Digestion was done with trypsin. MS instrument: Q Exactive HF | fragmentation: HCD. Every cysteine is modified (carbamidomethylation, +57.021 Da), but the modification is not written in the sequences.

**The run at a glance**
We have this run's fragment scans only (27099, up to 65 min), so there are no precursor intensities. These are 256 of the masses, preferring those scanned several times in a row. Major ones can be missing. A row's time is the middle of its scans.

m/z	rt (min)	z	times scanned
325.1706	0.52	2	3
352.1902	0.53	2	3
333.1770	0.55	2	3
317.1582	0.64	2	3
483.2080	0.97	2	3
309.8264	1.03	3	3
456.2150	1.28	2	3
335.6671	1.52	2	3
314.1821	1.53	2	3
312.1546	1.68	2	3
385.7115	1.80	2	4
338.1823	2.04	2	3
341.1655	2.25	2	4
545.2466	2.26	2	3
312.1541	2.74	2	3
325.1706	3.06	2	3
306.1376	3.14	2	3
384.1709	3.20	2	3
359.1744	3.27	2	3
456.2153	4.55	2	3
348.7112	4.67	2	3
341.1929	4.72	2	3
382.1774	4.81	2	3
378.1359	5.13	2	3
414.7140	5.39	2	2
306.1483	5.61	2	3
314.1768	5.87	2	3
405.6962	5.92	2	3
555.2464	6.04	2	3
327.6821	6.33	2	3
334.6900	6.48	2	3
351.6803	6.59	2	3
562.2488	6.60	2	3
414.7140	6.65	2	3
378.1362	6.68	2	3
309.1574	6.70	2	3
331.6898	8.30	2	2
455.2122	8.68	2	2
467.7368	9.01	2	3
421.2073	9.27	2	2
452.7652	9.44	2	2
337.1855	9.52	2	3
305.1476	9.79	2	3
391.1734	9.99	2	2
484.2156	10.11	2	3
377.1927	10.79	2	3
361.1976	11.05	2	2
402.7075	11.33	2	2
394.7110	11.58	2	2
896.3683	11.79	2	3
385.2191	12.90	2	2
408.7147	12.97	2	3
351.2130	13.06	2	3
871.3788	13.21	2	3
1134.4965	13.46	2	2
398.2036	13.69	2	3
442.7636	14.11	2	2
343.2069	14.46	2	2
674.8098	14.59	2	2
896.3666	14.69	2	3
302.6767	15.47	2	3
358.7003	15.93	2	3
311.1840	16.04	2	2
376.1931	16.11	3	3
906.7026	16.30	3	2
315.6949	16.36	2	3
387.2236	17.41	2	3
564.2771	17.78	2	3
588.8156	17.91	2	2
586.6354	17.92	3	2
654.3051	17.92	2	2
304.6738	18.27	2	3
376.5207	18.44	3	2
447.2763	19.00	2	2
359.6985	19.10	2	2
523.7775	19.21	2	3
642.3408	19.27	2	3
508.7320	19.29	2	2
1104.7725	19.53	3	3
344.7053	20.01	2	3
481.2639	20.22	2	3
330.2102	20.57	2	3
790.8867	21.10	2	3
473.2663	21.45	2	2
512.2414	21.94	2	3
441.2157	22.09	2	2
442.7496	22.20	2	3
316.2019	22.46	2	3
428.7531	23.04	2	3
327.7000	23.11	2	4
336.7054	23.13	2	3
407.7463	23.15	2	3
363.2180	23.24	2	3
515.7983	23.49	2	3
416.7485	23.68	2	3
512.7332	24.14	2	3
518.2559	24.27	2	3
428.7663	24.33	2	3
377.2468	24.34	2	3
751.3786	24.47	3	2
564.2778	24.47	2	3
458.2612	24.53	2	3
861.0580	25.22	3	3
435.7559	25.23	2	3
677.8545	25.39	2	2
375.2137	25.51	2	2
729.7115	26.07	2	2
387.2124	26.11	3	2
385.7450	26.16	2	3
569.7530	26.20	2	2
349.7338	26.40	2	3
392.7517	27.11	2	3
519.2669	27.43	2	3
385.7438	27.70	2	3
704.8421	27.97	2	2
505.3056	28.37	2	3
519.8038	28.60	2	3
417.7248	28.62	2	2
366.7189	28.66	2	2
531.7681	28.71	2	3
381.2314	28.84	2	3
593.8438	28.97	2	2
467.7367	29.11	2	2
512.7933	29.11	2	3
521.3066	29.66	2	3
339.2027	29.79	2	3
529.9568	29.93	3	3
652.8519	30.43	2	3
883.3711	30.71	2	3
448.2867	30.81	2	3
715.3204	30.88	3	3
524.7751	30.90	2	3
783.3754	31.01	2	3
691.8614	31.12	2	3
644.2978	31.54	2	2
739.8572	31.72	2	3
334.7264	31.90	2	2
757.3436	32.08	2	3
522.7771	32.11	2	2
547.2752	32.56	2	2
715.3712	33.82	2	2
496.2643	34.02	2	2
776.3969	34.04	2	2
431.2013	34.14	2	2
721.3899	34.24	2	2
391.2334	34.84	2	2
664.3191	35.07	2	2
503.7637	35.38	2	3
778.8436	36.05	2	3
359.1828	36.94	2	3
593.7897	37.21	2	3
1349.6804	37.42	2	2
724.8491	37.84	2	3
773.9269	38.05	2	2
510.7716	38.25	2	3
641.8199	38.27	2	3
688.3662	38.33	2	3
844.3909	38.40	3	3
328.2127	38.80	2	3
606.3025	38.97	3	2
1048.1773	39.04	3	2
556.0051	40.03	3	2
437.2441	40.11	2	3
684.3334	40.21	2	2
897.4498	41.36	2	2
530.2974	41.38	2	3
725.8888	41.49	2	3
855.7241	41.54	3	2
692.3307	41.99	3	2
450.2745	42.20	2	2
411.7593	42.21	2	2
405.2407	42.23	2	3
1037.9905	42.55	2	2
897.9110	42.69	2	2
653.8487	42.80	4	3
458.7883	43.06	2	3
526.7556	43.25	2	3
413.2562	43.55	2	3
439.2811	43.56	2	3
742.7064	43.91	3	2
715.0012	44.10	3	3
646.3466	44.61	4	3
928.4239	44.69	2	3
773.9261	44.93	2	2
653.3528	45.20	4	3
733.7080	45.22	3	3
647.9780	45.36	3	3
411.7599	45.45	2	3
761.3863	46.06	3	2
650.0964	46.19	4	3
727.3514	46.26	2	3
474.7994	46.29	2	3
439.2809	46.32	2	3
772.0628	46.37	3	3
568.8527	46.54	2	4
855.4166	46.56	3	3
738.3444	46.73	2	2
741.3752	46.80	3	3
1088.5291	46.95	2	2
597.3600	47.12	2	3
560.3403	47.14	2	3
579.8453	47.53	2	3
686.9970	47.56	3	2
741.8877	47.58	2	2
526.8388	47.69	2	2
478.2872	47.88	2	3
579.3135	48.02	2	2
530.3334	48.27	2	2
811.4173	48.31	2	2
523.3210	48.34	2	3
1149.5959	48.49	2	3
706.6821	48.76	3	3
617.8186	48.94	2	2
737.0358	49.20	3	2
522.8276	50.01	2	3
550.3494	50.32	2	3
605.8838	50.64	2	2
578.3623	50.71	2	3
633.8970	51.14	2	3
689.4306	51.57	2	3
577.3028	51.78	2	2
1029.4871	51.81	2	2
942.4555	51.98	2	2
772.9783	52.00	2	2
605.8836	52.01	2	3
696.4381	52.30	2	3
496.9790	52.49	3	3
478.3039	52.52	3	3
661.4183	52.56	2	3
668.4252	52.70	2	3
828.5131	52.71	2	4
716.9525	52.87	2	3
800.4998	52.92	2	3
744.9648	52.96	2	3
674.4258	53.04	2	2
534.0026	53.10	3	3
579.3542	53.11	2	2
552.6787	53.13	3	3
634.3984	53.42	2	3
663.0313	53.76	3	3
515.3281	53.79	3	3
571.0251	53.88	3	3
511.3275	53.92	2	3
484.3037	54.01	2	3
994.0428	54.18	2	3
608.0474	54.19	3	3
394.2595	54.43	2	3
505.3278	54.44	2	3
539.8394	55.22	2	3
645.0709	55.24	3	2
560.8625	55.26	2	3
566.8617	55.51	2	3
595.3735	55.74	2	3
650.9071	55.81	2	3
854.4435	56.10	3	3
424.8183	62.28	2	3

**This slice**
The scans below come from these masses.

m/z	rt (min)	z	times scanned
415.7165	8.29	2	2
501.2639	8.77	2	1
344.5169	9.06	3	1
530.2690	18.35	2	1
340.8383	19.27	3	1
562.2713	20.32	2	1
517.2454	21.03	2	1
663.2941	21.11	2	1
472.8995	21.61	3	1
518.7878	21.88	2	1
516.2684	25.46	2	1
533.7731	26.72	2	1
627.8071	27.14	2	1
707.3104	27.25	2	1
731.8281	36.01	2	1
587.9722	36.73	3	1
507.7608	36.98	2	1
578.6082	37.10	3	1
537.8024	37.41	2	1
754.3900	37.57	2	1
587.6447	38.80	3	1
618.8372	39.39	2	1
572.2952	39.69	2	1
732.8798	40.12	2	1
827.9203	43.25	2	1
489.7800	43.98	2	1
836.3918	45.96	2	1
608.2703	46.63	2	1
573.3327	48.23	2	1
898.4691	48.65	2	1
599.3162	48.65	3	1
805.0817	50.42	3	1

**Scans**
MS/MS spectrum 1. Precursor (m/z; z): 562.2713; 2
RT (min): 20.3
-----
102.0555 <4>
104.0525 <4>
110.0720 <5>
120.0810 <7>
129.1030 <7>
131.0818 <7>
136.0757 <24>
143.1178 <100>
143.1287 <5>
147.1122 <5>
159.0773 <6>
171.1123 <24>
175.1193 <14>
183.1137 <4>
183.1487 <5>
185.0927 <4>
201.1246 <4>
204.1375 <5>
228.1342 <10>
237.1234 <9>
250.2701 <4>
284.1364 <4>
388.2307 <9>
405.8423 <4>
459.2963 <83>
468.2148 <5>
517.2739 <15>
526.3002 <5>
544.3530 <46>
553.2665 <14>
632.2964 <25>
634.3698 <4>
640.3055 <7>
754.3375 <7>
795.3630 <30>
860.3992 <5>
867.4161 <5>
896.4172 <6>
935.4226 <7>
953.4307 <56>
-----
Peptide: GIGTYDEVNR - very high, 99%
Peak identities:
175.1193,y1
388.2307,y3
517.2739,y4
632.2964,y5
795.3630,y6
896.4172,y7
953.4307,y8
171.1123,b2
228.1342,b3
935.4226,y8-H2O
468.2148,y8-H2O^2
143.1178,a2
553.2665,precursor-H2O^2
131.0818,int. GT-CO
159.0773,int. GT
102.0555,immonium E
136.0757,immonium Y

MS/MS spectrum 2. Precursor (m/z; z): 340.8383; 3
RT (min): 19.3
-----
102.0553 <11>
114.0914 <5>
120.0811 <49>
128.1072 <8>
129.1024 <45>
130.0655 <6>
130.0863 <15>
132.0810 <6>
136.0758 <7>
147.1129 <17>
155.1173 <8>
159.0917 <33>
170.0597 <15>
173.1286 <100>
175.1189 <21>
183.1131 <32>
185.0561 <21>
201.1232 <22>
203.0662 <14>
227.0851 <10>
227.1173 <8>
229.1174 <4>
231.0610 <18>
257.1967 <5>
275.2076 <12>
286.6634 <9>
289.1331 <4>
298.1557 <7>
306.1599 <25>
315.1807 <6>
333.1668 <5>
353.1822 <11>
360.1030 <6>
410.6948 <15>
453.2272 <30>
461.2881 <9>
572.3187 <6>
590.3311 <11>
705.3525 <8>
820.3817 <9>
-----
Peptide: SLDDEWKK - very high, 99%
Peak identities:
147.1129,y1
275.2076,y2
461.2881,y3
590.3311,y4
705.3525,y5
353.1822,y5^2
820.3817,y6
410.6948,y6^2
201.1232,b2
129.1024,y1-H2O
130.0863,y1-NH3
257.1967,y2-H2O
572.3187,y4-H2O
286.6634,y4-H2O^2
183.1131,b2-H2O
173.1286,a2
203.0662,int. DD-CO
229.1174,int. LD
231.0610,int. DD
315.1807,int. WK
360.1030,int. DDE
102.0553,immonium E
159.0917,immonium W

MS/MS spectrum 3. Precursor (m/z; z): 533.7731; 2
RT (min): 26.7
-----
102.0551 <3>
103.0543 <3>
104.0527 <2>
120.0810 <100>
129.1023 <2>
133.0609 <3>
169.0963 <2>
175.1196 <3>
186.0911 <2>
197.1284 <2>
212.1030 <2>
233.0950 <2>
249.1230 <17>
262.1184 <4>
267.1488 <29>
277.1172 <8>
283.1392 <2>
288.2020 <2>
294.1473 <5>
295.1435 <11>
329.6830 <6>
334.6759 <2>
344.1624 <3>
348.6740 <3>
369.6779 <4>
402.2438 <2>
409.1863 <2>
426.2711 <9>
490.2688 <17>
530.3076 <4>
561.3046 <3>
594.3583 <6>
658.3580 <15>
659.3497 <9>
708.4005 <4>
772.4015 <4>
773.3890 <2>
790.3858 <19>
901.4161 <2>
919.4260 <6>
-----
Peptide: FFNPAPVM[Oxidation]K - very high, 99%
Peak identities:
294.1473,y2
490.2688,y4
561.3046,y5
658.3580,y6
329.6830,y6^2
772.4015,y7
295.1435,b2
409.1863,b3
773.3890,b7
129.1023,y1-H2O
426.2711,y4-CH4SO
594.3583,y6-CH4SO
708.4005,y7-CH4SO
267.1488,a2
169.0963,int. PA
197.1284,int. PV
212.1030,int. NP
262.1184,int. FN
283.1392,int. NPA
344.1624,int. PVM[Oxidation]
104.0527,immonium M
120.0810,immonium F

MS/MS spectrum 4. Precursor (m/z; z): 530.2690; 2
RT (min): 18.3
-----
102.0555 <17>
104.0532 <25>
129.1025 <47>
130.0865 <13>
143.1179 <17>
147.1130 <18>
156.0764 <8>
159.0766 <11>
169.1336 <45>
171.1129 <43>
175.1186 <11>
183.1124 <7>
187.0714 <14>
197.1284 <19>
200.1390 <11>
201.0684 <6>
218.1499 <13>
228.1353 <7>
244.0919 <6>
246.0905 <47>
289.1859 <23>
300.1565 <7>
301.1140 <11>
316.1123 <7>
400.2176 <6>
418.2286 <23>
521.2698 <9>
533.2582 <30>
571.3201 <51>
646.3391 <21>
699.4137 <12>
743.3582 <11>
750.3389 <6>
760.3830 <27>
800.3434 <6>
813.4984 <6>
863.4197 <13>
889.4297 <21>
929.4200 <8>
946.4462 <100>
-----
Peptide: IGENLDEAAK - very high, 99%
Peak identities:
147.1130,y1
218.1499,y2
289.1859,y3
418.2286,y4
533.2582,y5
646.3391,y6
760.3830,y7
889.4297,y8
946.4462,y9
171.1129,b2
300.1565,b3
129.1025,y1-H2O
130.0865,y1-NH3
200.1390,y2-H2O
400.2176,y4-H2O
743.3582,y7-NH3
929.4200,y9-NH3
143.1179,a2
521.2698,precursor-H2O^2
159.0766,int. GE-CO
187.0714,int. GE
228.1353,int. NL
244.0919,int. EN
301.1140,int. GEN
316.1123,int. DEA
102.0555,immonium E

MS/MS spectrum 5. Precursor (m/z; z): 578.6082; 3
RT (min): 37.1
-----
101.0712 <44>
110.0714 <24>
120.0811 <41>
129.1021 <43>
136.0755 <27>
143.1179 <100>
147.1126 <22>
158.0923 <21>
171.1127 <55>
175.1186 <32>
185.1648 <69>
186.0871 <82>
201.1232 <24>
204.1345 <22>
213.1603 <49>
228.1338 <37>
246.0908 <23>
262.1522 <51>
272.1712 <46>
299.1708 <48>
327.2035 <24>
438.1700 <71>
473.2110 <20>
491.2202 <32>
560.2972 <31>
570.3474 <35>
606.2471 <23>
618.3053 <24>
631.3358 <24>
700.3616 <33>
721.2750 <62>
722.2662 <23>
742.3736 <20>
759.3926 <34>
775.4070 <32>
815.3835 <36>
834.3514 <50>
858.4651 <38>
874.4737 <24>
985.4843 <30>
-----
Peptide: IVNMNLSQLDDNDSR - very high, 99%
Peak identities:
175.1186,y1
262.1522,y2
491.2202,y4
606.2471,y5
721.2750,y6
834.3514,y7
213.1603,b2
327.2035,b3
158.0923,y1-NH3
473.2110,y4-H2O
185.1648,a2
101.0712,immonium Q

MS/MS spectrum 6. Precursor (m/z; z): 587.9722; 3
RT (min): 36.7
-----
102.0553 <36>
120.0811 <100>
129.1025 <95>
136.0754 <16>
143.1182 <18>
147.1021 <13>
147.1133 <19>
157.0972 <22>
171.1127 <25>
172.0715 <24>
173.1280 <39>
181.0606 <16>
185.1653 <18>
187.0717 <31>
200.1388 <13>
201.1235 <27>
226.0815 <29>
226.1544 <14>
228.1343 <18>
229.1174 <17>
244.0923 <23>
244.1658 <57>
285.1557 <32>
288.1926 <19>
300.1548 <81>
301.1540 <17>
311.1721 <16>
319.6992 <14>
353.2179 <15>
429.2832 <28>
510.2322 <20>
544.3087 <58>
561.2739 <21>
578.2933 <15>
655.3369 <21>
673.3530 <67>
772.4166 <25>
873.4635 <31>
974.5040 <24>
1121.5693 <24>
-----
Peptide: ENLNGIFTTVEN[Deamidated]GKPK - very high, 99%
Peak identities:
147.1133,y1
244.1658,y2
429.2832,y4
544.3087,y5
673.3530,y6
772.4166,y7
873.4635,y8
974.5040,y9
1121.5693,y10
244.0923,b2
129.1025,y1-H2O
226.1544,y2-H2O
655.3369,y6-H2O
226.0815,b2-H2O
510.2322,b5-H2O
102.0553,a1
143.1182,int. GI-CO
171.1127,int. GI
172.0715,int. NG
173.1280,int. TV-CO
200.1388,int. NL-CO
201.1235,int. TV
228.1343,int. NL
229.1174,int. VE
285.1557,int. LNG
120.0811,immonium F

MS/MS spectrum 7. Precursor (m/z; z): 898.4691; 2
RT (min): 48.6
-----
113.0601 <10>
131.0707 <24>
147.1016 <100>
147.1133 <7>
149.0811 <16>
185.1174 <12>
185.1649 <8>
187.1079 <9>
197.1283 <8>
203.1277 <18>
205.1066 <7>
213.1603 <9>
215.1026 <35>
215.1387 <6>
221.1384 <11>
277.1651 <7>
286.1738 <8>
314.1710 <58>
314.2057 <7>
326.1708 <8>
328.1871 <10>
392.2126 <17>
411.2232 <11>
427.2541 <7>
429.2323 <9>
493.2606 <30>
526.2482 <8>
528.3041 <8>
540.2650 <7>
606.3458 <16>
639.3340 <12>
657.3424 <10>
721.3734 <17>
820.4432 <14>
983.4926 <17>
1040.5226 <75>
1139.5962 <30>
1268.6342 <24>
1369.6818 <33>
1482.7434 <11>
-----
Peptide: VDVLTEVGYVDITGTSK - very high, 99%
Peak identities:
147.1133,y1
392.2126,y4
493.2606,y5
606.3458,y6
721.3734,y7
820.4432,y8
983.4926,y9
1040.5226,y10
1139.5962,y11
1268.6342,y12
1369.6818,y13
215.1026,b2
314.1710,b3
427.2541,b4
528.3041,b5
657.3424,b6
639.3340,b6-H2O
187.1079,a2
286.1738,a3
185.1649,int. VL-CO
197.1283,int. LT-H2O
213.1603,int. VL
215.1387,int. LT
314.2057,int. VLT
328.1871,int. DVL
429.2323,int. DVLT

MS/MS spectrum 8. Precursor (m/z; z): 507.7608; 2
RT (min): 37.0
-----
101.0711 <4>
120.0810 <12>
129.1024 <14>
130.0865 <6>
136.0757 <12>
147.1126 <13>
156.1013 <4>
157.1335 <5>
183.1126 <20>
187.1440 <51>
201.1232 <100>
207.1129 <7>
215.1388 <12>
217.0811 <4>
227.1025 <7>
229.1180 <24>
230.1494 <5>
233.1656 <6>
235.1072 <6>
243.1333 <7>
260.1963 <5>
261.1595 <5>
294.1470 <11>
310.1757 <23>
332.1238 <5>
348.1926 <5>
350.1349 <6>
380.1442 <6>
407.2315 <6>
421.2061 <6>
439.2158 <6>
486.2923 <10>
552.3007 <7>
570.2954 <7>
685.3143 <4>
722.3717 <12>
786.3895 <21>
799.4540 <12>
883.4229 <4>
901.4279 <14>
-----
Peptide: LDSFLEYK - very high, 99%
Peak identities:
147.1126,y1
310.1757,y2
439.2158,y3
552.3007,y4
901.4279,y7
229.1180,b2
129.1024,y1-H2O
130.0865,y1-NH3
421.2061,y3-H2O
883.4229,y7-H2O
201.1232,a2
207.1129,int. SF-CO
215.1388,int. LE-CO
233.1656,int. FL-CO
235.1072,int. SF
243.1333,int. LE
261.1595,int. FL
332.1238,int. DSF-H2O
348.1926,int. SFL
350.1349,int. DSF
120.0810,immonium F
136.0757,immonium Y

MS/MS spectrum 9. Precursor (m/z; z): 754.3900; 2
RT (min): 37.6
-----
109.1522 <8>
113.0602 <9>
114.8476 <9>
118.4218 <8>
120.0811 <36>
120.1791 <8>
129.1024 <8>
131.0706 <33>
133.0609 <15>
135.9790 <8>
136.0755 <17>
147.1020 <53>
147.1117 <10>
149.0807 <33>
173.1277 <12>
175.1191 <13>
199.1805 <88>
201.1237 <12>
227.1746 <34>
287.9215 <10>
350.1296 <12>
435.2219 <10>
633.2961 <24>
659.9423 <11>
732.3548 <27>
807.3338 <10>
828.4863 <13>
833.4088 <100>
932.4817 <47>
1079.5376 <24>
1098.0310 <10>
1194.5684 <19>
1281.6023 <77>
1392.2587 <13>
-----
Peptide: ILSDFVTVNENTR - very high, 99%
Peak identities:
175.1191,y1
633.2961,y5
732.3548,y6
833.4088,y7
932.4817,y8
1079.5376,y9
1194.5684,y10
1281.6023,y11
227.1746,b2
199.1805,a2
173.1277,int. LS-CO
201.1237,int. LS
120.0811,immonium F

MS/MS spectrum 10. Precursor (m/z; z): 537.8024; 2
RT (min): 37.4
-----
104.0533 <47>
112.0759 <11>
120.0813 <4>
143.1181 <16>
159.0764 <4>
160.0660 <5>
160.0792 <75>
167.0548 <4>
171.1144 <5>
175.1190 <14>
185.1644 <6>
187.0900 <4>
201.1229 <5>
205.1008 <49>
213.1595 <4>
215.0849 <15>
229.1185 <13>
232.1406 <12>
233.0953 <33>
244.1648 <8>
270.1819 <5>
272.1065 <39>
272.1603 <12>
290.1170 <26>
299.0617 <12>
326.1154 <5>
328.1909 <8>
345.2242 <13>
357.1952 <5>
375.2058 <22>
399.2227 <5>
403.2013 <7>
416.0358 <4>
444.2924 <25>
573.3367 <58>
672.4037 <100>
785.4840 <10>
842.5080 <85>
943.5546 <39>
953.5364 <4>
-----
Peptide: MTGIVEVIGR - very high, 99%
Peak identities:
175.1190,y1
232.1406,y2
345.2242,y3
444.2924,y4
573.3367,y5
672.4037,y6
785.4840,y7
842.5080,y8
943.5546,y9
233.0953,b2
290.1170,b3
403.2013,b4
328.1909,y6-NH3^2
215.0849,b2-H2O
272.1065,b3-H2O
205.1008,a2
375.2058,a4
143.1181,int. GI-CO
159.0764,int. TG
171.1144,int. GI
185.1644,int. IV-CO
201.1229,int. VE-CO
213.1595,int. IV
229.1185,int. VE
270.1819,int. GIV
272.1603,int. TGI
399.2227,int. GIVE
104.0533,immonium M

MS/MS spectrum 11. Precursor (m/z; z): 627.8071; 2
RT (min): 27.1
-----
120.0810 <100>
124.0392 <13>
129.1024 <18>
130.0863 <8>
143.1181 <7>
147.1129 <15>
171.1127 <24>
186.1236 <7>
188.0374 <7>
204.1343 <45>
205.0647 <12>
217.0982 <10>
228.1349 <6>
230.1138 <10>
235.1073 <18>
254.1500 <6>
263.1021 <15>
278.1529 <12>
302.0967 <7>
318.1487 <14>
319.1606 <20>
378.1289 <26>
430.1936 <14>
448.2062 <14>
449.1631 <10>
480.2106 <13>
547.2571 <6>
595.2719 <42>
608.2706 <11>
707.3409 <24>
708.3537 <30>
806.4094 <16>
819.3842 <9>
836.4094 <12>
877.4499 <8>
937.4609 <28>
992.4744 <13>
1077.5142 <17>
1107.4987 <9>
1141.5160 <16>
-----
Peptide: IGM[Oxidation]TQIFEDGK - very high, 99%
Peak identities:
147.1129,y1
204.1343,y2
319.1606,y3
448.2062,y4
595.2719,y5
708.3537,y6
836.4094,y7
937.4609,y8
1141.5160,y10
171.1127,b2
318.1487,b3
547.2571,b5
129.1024,y1-H2O
130.0863,y1-NH3
186.1236,y2-H2O
430.1936,y4-H2O
819.3842,y7-NH3
1077.5142,y10-CH4SO
254.1500,b3-CH4SO
143.1181,a2
205.0647,int. GM[Oxidation]
230.1138,int. TQ
302.0967,int. EDG
449.1631,int. FEDG
120.0810,immonium F

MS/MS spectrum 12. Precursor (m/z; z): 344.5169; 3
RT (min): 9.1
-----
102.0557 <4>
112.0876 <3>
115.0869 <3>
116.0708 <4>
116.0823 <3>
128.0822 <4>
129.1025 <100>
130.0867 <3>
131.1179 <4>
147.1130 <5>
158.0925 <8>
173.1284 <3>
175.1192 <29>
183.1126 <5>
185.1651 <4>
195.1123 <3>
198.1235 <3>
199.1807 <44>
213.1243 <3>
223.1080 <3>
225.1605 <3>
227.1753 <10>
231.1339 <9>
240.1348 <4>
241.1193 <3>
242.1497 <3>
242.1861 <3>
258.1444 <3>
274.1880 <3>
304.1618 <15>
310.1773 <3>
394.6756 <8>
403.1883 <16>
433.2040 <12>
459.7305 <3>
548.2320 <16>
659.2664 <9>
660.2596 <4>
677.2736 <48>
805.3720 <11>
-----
Peptide: ILKEDEER - very high, 99%
Peak identities:
175.1192,y1
304.1618,y2
433.2040,y3
548.2320,y4
677.2736,y5
805.3720,y6
403.1883,y6^2
459.7305,y7^2
227.1753,b2
158.0925,y1-NH3
659.2664,y5-H2O
394.6756,y6-NH3^2
199.1807,a2
240.1348,int. KE-H2O
242.1861,int. LK
258.1444,int. KE
102.0557,immonium E
112.0876,immonium R-NH3

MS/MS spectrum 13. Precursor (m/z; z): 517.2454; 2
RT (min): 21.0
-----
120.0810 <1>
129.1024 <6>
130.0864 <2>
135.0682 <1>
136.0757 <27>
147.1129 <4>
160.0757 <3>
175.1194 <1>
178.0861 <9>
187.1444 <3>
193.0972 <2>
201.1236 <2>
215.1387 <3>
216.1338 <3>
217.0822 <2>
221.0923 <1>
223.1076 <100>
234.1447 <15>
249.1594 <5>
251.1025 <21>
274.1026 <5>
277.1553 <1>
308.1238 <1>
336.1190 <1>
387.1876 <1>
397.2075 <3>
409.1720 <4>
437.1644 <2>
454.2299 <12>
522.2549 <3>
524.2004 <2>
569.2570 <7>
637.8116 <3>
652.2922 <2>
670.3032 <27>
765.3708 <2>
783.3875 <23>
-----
Peptide: SYITDGYSK - very high, 99%
Peak identities:
147.1129,y1
234.1447,y2
397.2075,y3
454.2299,y4
569.2570,y5
670.3032,y6
783.3875,y7
251.1025,b2
129.1024,y1-H2O
130.0864,y1-NH3
216.1338,y2-H2O
652.2922,y6-H2O
765.3708,y7-H2O
223.1076,a2
187.1444,int. IT-CO
193.0972,int. GY-CO
215.1387,int. IT
217.0822,int. TD
221.0923,int. GY
249.1594,int. YI-CO
274.1026,int. TDG
277.1553,int. YI
308.1238,int. GYS
336.1190,int. DGY
387.1876,int. ITDG
437.1644,int. TDGY
136.0757,immonium Y

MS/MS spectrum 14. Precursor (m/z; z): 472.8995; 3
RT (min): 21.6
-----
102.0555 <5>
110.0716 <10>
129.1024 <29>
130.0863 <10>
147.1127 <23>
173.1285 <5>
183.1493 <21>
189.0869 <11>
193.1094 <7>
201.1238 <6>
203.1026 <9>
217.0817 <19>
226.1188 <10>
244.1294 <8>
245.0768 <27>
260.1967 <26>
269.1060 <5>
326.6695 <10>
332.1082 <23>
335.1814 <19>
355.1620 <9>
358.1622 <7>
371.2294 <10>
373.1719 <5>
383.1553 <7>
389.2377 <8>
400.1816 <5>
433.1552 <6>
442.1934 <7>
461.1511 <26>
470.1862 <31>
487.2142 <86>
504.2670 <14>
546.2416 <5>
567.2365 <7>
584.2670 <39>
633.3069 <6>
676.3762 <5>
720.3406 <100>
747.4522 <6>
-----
Peptide: DKENPISEDELK - very high, 99%
Peak identities:
147.1127,y1
260.1967,y2
389.2377,y3
504.2670,y4
633.3069,y5
720.3406,y6
244.1294,b2
373.1719,b3
487.2142,b4
584.2670,b5
129.1024,y1-H2O
130.0863,y1-NH3
371.2294,y3-H2O
226.1188,b2-H2O
355.1620,b3-H2O
470.1862,b4-NH3
567.2365,b5-NH3
173.1285,int. IS-CO
189.0869,int. SE-CO
201.1238,int. IS
217.0817,int. SE
245.0768,int. ED
332.1082,int. SED
358.1622,int. DEL
461.1511,int. SEDE
102.0555,immonium E

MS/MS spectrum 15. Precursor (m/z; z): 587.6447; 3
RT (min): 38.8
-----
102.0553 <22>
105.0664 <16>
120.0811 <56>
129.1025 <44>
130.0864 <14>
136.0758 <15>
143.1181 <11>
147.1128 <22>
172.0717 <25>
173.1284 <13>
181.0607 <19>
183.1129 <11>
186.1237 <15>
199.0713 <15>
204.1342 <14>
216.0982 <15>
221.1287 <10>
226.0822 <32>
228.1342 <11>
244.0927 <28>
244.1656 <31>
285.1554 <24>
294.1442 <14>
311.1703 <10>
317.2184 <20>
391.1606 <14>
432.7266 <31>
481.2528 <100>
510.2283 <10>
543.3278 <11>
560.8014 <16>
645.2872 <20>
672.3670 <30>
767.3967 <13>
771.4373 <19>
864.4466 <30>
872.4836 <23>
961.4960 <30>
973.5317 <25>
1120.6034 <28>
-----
Against scan 6, the neutral mass is about 0.98 Da lighter. Shared peaks include scan 6's b2, y1 and y2. Moved by the same mass: scan 6's y5 to 543.3278, y6 to 672.3670, y7 to 771.4373, y8 to 872.4836, y9 to 973.5317.
Peptide: ENLNGIFTTVENGKPK - very high, 99%
Peak identities:
147.1128,y1
244.1656,y2
543.3278,y5
672.3670,y6
771.4373,y7
872.4836,y8
973.5317,y9
1120.6034,y10
560.8014,y10^2
244.0927,b2
129.1025,y1-H2O
130.0864,y1-NH3
226.0822,b2-H2O
510.2283,b5-H2O
102.0553,a1
216.0982,a2
172.0717,int. NG
186.1237,int. GK
228.1342,int. NL
285.1554,int. LNG
120.0811,immonium F

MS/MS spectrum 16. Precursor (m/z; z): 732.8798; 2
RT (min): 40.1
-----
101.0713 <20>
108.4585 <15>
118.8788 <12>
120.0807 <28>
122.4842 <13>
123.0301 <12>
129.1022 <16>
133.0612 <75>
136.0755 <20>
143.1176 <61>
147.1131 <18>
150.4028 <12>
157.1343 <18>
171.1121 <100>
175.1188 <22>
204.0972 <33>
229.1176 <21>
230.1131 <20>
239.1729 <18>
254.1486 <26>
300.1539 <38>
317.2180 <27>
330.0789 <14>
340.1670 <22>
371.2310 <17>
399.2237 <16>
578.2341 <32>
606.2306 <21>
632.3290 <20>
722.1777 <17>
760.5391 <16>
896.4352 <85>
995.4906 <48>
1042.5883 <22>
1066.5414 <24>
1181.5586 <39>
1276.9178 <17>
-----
Peptide: VALDAVYTAEDGLK - very high, 99%
Peak identities:
147.1131,y1
317.2180,y3
632.3290,y6
896.4352,y8
995.4906,y9
1066.5414,y10
1181.5586,y11
171.1121,b2
399.2237,b4
129.1022,y1-H2O
143.1176,a2
371.2310,a4
229.1176,int. LD
300.1539,int. ALD
136.0755,immonium Y

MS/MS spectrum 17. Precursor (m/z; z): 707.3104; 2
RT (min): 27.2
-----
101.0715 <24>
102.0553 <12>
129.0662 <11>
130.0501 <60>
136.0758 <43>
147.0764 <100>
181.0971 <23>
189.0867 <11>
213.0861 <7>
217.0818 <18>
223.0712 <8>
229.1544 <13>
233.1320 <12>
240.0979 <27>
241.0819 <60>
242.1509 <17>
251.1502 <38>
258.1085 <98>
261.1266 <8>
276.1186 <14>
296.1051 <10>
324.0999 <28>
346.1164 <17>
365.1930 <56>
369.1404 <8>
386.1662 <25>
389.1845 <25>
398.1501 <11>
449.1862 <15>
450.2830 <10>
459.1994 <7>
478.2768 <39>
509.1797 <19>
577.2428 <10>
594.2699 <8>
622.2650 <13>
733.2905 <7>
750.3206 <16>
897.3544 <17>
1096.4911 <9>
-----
Peptide: YCGQLQM[Oxidation]IQEQ - very high, 99%
Peak identities:
147.0764,y1
276.1186,y2
324.0999,b2
509.1797,b4
622.2650,b5
750.3206,b6
897.3544,b7
129.0662,y1-H2O
130.0501,y1-NH3
258.1085,y2-H2O
386.1662,y3-H2O
733.2905,b6-NH3
296.1051,a2
594.2699,a5
233.1320,int. M[Oxidation]I-CO
242.1509,int. QL
261.1266,int. M[Oxidation]I
346.1164,int. CGQ
389.1845,int. LQM[Oxidation]
459.1994,int. CGQL
101.0715,immonium Q
102.0553,immonium E
136.0758,immonium Y

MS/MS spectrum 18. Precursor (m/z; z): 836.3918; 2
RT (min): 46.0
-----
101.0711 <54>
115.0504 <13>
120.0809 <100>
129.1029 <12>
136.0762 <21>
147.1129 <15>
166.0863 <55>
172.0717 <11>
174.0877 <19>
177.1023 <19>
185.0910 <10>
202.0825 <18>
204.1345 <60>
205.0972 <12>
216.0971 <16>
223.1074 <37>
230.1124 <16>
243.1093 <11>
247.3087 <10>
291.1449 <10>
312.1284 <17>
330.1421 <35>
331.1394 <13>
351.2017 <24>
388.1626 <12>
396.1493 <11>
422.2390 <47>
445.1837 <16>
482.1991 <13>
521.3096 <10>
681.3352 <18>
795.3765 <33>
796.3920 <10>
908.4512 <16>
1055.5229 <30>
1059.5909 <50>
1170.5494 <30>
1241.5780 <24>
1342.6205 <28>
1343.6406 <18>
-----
Peptide: NSQTADFINCVAFGK - very high, 99%
Peak identities:
147.1129,y1
204.1345,y2
351.2017,y3
422.2390,y4
521.3096,y5
681.3352,y6
795.3765,y7
908.4512,y8
1055.5229,y9
1170.5494,y10
1241.5780,y11
1342.6205,y12
202.0825,b2
330.1421,b3
129.1029,y1-H2O
312.1284,b3-H2O
174.0877,a2
177.1023,int. FG-CO
205.0972,int. FG
216.0971,int. SQ
230.1124,int. QT
331.1394,int. CVA
388.1626,int. INC
445.1837,int. NCVA
101.0711,immonium Q
120.0809,immonium F

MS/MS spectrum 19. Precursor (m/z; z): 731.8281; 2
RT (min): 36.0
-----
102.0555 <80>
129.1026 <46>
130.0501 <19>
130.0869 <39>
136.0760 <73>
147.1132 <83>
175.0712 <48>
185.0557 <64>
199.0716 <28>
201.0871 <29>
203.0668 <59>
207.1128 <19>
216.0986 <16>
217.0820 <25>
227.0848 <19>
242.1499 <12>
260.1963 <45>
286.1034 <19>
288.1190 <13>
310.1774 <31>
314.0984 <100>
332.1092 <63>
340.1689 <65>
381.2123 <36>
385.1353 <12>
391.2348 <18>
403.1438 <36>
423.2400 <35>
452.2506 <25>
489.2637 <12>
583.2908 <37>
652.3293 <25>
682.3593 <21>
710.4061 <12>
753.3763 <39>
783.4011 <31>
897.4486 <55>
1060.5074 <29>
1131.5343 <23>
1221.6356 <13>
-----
Peptide: DSEAYNTVMAAYK - very high, 99%
Peak identities:
147.1132,y1
310.1774,y2
381.2123,y3
452.2506,y4
583.2908,y5
682.3593,y6
783.4011,y7
897.4486,y8
1060.5074,y9
1131.5343,y10
203.0668,b2
332.1092,b3
403.1438,b4
129.1026,y1-H2O
130.0869,y1-NH3
185.0557,b2-H2O
314.0984,b3-H2O
385.1353,b4-H2O
175.0712,a2
199.0716,int. SE-H2O
201.0871,int. EA
216.0986,int. NT
217.0820,int. SE
288.1190,int. SEA
102.0555,immonium E
136.0760,immonium Y

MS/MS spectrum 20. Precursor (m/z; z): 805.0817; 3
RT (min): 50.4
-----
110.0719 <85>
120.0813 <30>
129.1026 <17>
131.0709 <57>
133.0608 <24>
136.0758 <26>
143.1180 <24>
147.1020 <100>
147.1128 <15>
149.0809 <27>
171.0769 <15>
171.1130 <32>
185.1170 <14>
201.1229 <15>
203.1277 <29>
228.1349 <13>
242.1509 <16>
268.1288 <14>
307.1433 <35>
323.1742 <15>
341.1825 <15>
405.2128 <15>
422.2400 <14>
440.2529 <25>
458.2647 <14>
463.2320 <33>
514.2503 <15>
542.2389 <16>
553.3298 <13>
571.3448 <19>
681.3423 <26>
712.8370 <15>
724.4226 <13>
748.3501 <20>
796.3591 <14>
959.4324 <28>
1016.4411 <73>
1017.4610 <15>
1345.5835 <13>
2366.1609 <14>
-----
Peptide: GLTSVIIPSTVESIGYDAFGVCK - very high, 99%
Peak identities:
147.1128,y1
307.1433,y2
463.2320,y4
681.3423,y6
796.3591,y7
959.4324,y8
1016.4411,y9
1345.5835,y12
171.1130,b2
458.2647,b5
571.3448,b6
129.1026,y1-H2O
341.1825,b4-H2O
440.2529,b5-H2O
553.3298,b6-H2O
143.1180,a2
201.1229,int. TV
514.2503,int. PSTVE
120.0813,immonium F
136.0758,immonium Y

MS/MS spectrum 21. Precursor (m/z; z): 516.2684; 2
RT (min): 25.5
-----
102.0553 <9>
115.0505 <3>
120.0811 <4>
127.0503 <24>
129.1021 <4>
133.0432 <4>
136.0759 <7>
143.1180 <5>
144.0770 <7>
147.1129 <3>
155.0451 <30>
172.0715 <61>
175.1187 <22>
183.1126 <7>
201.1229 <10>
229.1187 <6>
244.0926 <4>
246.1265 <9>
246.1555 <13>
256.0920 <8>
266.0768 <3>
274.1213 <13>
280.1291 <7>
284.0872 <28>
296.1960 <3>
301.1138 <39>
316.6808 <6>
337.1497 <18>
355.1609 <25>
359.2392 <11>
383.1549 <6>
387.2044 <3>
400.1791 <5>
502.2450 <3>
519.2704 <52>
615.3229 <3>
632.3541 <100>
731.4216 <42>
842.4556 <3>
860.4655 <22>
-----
Peptide: GNEVICIAR - very high, 99%
Peak identities:
175.1187,y1
246.1555,y2
359.2392,y3
519.2704,y4
632.3541,y5
316.6808,y5^2
731.4216,y6
860.4655,y7
172.0715,b2
301.1138,b3
400.1791,b4
502.2450,y4-NH3
615.3229,y5-NH3
842.4556,y7-H2O
155.0451,b2-NH3
284.0872,b3-NH3
383.1549,b4-NH3
144.0770,a2
201.1229,int. EV-CO
229.1187,int. EV
244.0926,int. NE
246.1265,int. IC-CO
274.1213,int. IC
387.2044,int. ICI
102.0553,immonium E
133.0432,immonium C(cam)

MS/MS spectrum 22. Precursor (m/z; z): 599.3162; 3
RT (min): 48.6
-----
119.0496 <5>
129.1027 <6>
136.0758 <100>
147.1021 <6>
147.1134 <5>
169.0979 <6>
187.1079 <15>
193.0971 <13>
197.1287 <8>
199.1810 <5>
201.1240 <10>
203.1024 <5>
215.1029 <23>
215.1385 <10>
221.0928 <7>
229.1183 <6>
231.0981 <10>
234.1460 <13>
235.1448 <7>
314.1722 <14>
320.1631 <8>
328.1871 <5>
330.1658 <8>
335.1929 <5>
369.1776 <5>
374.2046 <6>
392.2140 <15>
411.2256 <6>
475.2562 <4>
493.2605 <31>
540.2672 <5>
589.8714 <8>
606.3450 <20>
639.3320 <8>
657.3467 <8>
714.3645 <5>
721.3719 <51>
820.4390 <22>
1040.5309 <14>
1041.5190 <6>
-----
Same neutral mass as scan 7, at another charge and at about the same time. Recurring here: that scan's b6, y1, y4, y5, y6, y7, y8 and y10.
Peptide: VDVLTEVGYVDITGTSK - very high, 99%
Peak identities:
147.1134,y1
234.1460,y2
335.1929,y3
392.2140,y4
493.2605,y5
606.3450,y6
721.3719,y7
820.4390,y8
1040.5309,y10
215.1029,b2
314.1722,b3
657.3467,b6
129.1027,y1-H2O
374.2046,y4-H2O
475.2562,y5-H2O
639.3320,b6-H2O
187.1079,a2
193.0971,int. GY-CO
197.1287,int. LT-H2O
201.1240,int. EV-CO
203.1024,int. TE-CO
215.1385,int. LT
221.0928,int. GY
229.1183,int. EV
231.0981,int. TE
320.1631,int. VGY
328.1871,int. DVL
330.1658,int. TEV
136.0758,immonium Y

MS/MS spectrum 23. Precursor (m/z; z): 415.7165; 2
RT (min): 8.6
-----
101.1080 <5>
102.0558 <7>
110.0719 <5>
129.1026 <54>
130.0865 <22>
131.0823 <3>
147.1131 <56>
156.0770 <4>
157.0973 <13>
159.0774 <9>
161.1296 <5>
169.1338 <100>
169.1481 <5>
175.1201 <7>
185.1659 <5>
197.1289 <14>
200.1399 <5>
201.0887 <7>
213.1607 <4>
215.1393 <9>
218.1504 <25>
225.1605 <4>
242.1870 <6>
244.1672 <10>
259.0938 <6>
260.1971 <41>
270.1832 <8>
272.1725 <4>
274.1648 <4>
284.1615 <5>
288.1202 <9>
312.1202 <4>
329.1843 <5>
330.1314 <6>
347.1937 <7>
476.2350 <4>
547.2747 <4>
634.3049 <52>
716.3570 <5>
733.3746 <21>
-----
Peptide: PVSAEEAK - very high, 99%
Peak identities:
147.1131,y1
218.1504,y2
347.1937,y3
476.2350,y4
547.2747,y5
634.3049,y6
733.3746,y7
197.1289,b2
284.1615,b3
129.1026,y1-H2O
130.0865,y1-NH3
200.1399,y2-H2O
329.1843,y3-H2O
169.1338,a2
131.0823,int. SA-CO
159.0774,int. SA
201.0887,int. AE
259.0938,int. EE
288.1202,int. SAE
312.1202,int. AEE-H2O
330.1314,int. AEE
101.1080,immonium K
102.0558,immonium E

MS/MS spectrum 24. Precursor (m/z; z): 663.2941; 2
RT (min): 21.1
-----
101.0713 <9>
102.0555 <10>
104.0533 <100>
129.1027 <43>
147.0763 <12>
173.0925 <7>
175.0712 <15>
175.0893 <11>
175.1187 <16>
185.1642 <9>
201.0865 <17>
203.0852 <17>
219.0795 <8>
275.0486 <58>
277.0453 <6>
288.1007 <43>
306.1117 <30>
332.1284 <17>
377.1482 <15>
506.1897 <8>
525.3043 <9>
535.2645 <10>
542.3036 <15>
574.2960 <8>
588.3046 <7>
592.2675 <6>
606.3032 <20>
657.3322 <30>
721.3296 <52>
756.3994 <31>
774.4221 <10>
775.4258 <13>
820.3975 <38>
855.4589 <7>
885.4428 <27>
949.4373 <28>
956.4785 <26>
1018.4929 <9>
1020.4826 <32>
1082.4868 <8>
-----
Peptide: not identified

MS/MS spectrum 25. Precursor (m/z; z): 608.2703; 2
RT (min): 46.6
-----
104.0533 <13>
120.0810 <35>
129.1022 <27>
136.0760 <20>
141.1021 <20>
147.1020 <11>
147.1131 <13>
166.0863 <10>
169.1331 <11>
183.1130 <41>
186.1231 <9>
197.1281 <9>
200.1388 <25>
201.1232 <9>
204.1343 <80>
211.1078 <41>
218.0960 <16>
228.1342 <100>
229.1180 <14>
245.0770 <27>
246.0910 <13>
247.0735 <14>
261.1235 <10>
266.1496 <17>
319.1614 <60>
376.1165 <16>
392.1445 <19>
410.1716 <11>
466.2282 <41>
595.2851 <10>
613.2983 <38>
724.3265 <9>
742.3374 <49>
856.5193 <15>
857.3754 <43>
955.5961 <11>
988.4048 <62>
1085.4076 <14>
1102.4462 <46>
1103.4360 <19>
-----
Peptide: INMDEFFDGK - very high, 99%
Peak identities:
147.1131,y1
204.1343,y2
319.1614,y3
466.2282,y4
613.2983,y5
742.3374,y6
857.3754,y7
988.4048,y8
1102.4462,y9
228.1342,b2
129.1022,y1-H2O
186.1231,y2-H2O
595.2851,y5-H2O
724.3265,y6-H2O
1085.4076,y9-NH3
211.1078,b2-NH3
200.1388,a2
218.0960,int. NM-CO
245.0770,int. DE
246.0910,int. NM
247.0735,int. MD
376.1165,int. MDE
392.1445,int. DEF
410.1716,int. FFD
104.0533,immonium M
120.0810,immonium F

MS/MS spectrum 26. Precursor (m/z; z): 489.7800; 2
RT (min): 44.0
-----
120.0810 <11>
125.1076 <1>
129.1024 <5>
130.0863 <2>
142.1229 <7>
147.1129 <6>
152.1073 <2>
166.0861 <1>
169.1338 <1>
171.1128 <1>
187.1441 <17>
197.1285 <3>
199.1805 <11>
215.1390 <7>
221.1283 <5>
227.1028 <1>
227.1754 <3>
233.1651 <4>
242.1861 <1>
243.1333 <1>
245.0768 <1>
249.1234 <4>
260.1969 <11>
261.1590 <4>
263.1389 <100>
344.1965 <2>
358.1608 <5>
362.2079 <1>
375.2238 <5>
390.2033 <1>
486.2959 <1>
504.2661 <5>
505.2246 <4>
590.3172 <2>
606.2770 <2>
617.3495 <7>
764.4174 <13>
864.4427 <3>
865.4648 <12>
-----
Peptide: ITFLEDLK - very high, 99%
Peak identities:
147.1129,y1
260.1969,y2
375.2238,y3
504.2661,y4
617.3495,y5
764.4174,y6
865.4648,y7
215.1390,b2
362.2079,b3
129.1024,y1-H2O
130.0863,y1-NH3
242.1861,y2-H2O
197.1285,b2-H2O
344.1965,b3-H2O
187.1441,a2
358.1608,int. LED
390.2033,int. FLE
120.0810,immonium F

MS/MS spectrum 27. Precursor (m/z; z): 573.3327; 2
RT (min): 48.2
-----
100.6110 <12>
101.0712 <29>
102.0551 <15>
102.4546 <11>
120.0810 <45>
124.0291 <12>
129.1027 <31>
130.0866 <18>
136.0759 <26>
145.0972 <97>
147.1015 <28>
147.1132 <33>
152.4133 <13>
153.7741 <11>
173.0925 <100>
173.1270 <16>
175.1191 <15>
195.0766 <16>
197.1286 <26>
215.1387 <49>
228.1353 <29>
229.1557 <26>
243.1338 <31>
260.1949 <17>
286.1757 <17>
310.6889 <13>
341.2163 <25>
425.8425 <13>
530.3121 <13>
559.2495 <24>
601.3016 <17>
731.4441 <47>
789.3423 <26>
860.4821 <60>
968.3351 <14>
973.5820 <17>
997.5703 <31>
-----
Peptide: TAIEMINLIK - very high, 99%
Peak identities:
147.1132,y1
260.1949,y2
731.4441,y6
860.4821,y7
973.5820,y8
173.0925,b2
286.1757,b3
129.1027,y1-H2O
130.0866,y1-NH3
145.0972,a2
341.2163,int. INL
102.0551,immonium E

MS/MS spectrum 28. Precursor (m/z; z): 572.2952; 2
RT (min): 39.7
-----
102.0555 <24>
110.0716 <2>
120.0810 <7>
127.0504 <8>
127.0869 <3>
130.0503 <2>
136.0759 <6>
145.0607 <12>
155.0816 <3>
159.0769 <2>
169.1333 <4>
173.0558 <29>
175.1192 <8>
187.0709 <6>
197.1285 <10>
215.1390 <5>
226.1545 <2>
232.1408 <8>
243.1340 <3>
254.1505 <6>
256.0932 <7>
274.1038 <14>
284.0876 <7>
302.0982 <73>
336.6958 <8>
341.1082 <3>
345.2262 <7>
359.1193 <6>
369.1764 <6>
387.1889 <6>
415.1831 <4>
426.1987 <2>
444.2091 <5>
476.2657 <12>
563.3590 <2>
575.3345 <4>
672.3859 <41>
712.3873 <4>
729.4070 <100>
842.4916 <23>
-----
Peptide: N[Deamidated]GEIGPVMLGR - very high, 98%
Peak identities:
175.1192,y1
232.1408,y2
345.2262,y3
476.2657,y4
575.3345,y5
672.3859,y6
336.6958,y6^2
729.4070,y7
842.4916,y8
173.0558,b2
302.0982,b3
415.1831,b4
712.3873,y7-NH3
284.0876,b3-H2O
145.0607,a2
274.1038,a3
387.1889,a4
127.0869,int. GP-CO
155.0816,int. GP
159.0769,int. GE-CO
169.1333,int. PV-CO
187.0709,int. GE
197.1285,int. PV
215.1390,int. EI-CO
243.1340,int. EI
254.1505,int. GPV
102.0555,immonium E

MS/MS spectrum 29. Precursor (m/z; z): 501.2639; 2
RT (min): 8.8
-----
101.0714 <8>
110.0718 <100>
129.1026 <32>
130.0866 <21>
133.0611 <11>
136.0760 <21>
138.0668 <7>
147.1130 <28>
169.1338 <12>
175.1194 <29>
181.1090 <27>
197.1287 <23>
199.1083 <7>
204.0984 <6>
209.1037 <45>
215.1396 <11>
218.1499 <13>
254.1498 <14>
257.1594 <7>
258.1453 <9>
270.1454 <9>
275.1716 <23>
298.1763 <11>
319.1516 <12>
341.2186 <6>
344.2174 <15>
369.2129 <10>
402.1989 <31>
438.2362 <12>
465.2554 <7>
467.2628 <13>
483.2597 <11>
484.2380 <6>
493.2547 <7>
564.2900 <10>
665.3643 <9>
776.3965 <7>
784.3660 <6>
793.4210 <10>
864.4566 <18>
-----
Peptide: HAQGVAYGAK - very high, 99%
Peak identities:
147.1130,y1
218.1499,y2
275.1716,y3
438.2362,y4
665.3643,y7
793.4210,y8
864.4566,y9
209.1037,b2
493.2547,b5
564.2900,b6
129.1026,y1-H2O
130.0866,y1-NH3
257.1594,y3-H2O
258.1453,y3-NH3
776.3965,y8-NH3
319.1516,b3-H2O
181.1090,a2
465.2554,a5
101.0714,immonium Q
110.0718,immonium H
136.0760,immonium Y

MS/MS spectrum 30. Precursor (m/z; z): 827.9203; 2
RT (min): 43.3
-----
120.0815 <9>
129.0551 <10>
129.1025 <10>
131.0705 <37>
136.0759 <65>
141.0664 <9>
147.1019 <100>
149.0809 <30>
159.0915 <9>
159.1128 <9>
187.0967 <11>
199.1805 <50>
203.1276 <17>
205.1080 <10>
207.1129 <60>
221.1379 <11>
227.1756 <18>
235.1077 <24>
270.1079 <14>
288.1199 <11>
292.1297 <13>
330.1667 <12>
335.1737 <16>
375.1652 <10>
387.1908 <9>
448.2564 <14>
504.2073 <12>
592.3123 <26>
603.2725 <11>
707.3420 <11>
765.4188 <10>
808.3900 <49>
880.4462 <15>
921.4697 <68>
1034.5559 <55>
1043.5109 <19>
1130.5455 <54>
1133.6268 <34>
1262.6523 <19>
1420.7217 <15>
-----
Peptide: AYGTEVILTDGSLGMK - very high, 99%
Peak identities:
335.1737,y3
448.2564,y4
592.3123,y6
707.3420,y7
808.3900,y8
921.4697,y9
1034.5559,y10
1133.6268,y11
1262.6523,y12
1420.7217,y14
235.1077,b2
292.1297,b3
129.1025,y1-H2O
375.1652,b4-H2O
504.2073,b5-H2O
603.2725,b6-H2O
207.1129,a2
199.1805,int. IL-CO
227.1756,int. IL
270.1079,int. GTE-H2O
288.1199,int. GTE
330.1667,int. TEV
136.0759,immonium Y

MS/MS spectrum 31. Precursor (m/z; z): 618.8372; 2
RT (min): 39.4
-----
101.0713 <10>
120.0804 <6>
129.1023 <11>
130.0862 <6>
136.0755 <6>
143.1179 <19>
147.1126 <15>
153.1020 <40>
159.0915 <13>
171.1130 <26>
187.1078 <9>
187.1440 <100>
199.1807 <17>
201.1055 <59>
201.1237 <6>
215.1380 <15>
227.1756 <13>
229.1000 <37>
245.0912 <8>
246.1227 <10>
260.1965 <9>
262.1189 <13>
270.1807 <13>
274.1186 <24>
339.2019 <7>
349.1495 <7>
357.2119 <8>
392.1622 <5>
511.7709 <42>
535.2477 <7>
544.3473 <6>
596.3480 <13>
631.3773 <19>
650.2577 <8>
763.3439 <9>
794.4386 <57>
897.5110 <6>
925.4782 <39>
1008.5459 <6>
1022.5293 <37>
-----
Peptide: TLPMYSGNILK - very high, 99%
Peak identities:
147.1126,y1
260.1965,y2
544.3473,y5
631.3773,y6
794.4386,y7
925.4782,y8
1022.5293,y9
511.7709,y9^2
215.1380,b2
129.1023,y1-H2O
130.0862,y1-NH3
187.1440,a2
199.1807,int. IL-CO
201.1055,int. PM-CO
227.1756,int. IL
229.1000,int. PM
392.1622,int. PMY
650.2577,int. PMYSGN
136.0755,immonium Y

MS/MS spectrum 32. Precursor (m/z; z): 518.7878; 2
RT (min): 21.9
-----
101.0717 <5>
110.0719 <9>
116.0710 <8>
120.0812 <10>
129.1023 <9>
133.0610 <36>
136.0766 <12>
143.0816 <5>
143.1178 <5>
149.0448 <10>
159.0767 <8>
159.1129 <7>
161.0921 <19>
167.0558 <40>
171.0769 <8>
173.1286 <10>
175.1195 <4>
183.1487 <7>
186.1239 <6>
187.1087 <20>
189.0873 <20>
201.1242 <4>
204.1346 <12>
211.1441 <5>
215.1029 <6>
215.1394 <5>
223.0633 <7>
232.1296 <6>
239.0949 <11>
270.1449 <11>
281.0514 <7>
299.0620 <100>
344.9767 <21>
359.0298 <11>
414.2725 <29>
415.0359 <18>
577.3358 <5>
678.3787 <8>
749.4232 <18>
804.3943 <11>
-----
Peptide: TSVATYPIGK - very high, 99%
Peak identities:
204.1346,y2
414.2725,y4
577.3358,y5
678.3787,y6
749.4232,y7
189.0873,b2
129.1023,y1-H2O
186.1239,y2-H2O
187.1087,y2-NH3
171.0769,b2-H2O
270.1449,b3-H2O
161.0921,a2
136.0766,immonium Y

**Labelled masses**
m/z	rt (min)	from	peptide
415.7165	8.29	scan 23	PVSAEEAK
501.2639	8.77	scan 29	HAQGVAYGAK
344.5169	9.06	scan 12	ILKEDEER
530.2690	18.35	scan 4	IGENLDEAAK
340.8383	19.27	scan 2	SLDDEWKK
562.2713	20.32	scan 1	GIGTYDEVNR
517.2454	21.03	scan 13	SYITDGYSK
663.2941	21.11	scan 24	unknown
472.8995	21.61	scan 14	DKENPISEDELK
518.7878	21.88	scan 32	TSVATYPIGK
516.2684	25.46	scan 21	GNEVICIAR
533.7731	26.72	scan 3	FFNPAPVM[Oxidation]K
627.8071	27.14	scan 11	IGM[Oxidation]TQIFEDGK
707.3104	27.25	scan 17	YCGQLQM[Oxidation]IQEQ
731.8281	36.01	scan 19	DSEAYNTVMAAYK
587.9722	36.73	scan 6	ENLNGIFTTVEN[Deamidated]GKPK
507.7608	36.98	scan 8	LDSFLEYK
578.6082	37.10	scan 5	IVNMNLSQLDDNDSR
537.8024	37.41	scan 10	MTGIVEVIGR
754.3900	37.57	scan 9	ILSDFVTVNENTR
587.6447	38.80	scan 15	ENLNGIFTTVENGKPK
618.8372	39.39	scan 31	TLPMYSGNILK
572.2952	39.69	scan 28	N[Deamidated]GEIGPVMLGR
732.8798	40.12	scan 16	VALDAVYTAEDGLK
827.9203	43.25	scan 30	AYGTEVILTDGSLGMK
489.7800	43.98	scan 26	ITFLEDLK
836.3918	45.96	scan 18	NSQTADFINCVAFGK
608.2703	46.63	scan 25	INMDEFFDGK
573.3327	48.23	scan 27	TAIEMINLIK
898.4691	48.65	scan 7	VDVLTEVGYVDITGTSK
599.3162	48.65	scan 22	VDVLTEVGYVDITGTSK
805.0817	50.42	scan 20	GLTSVIIPSTVESIGYDAFGVCK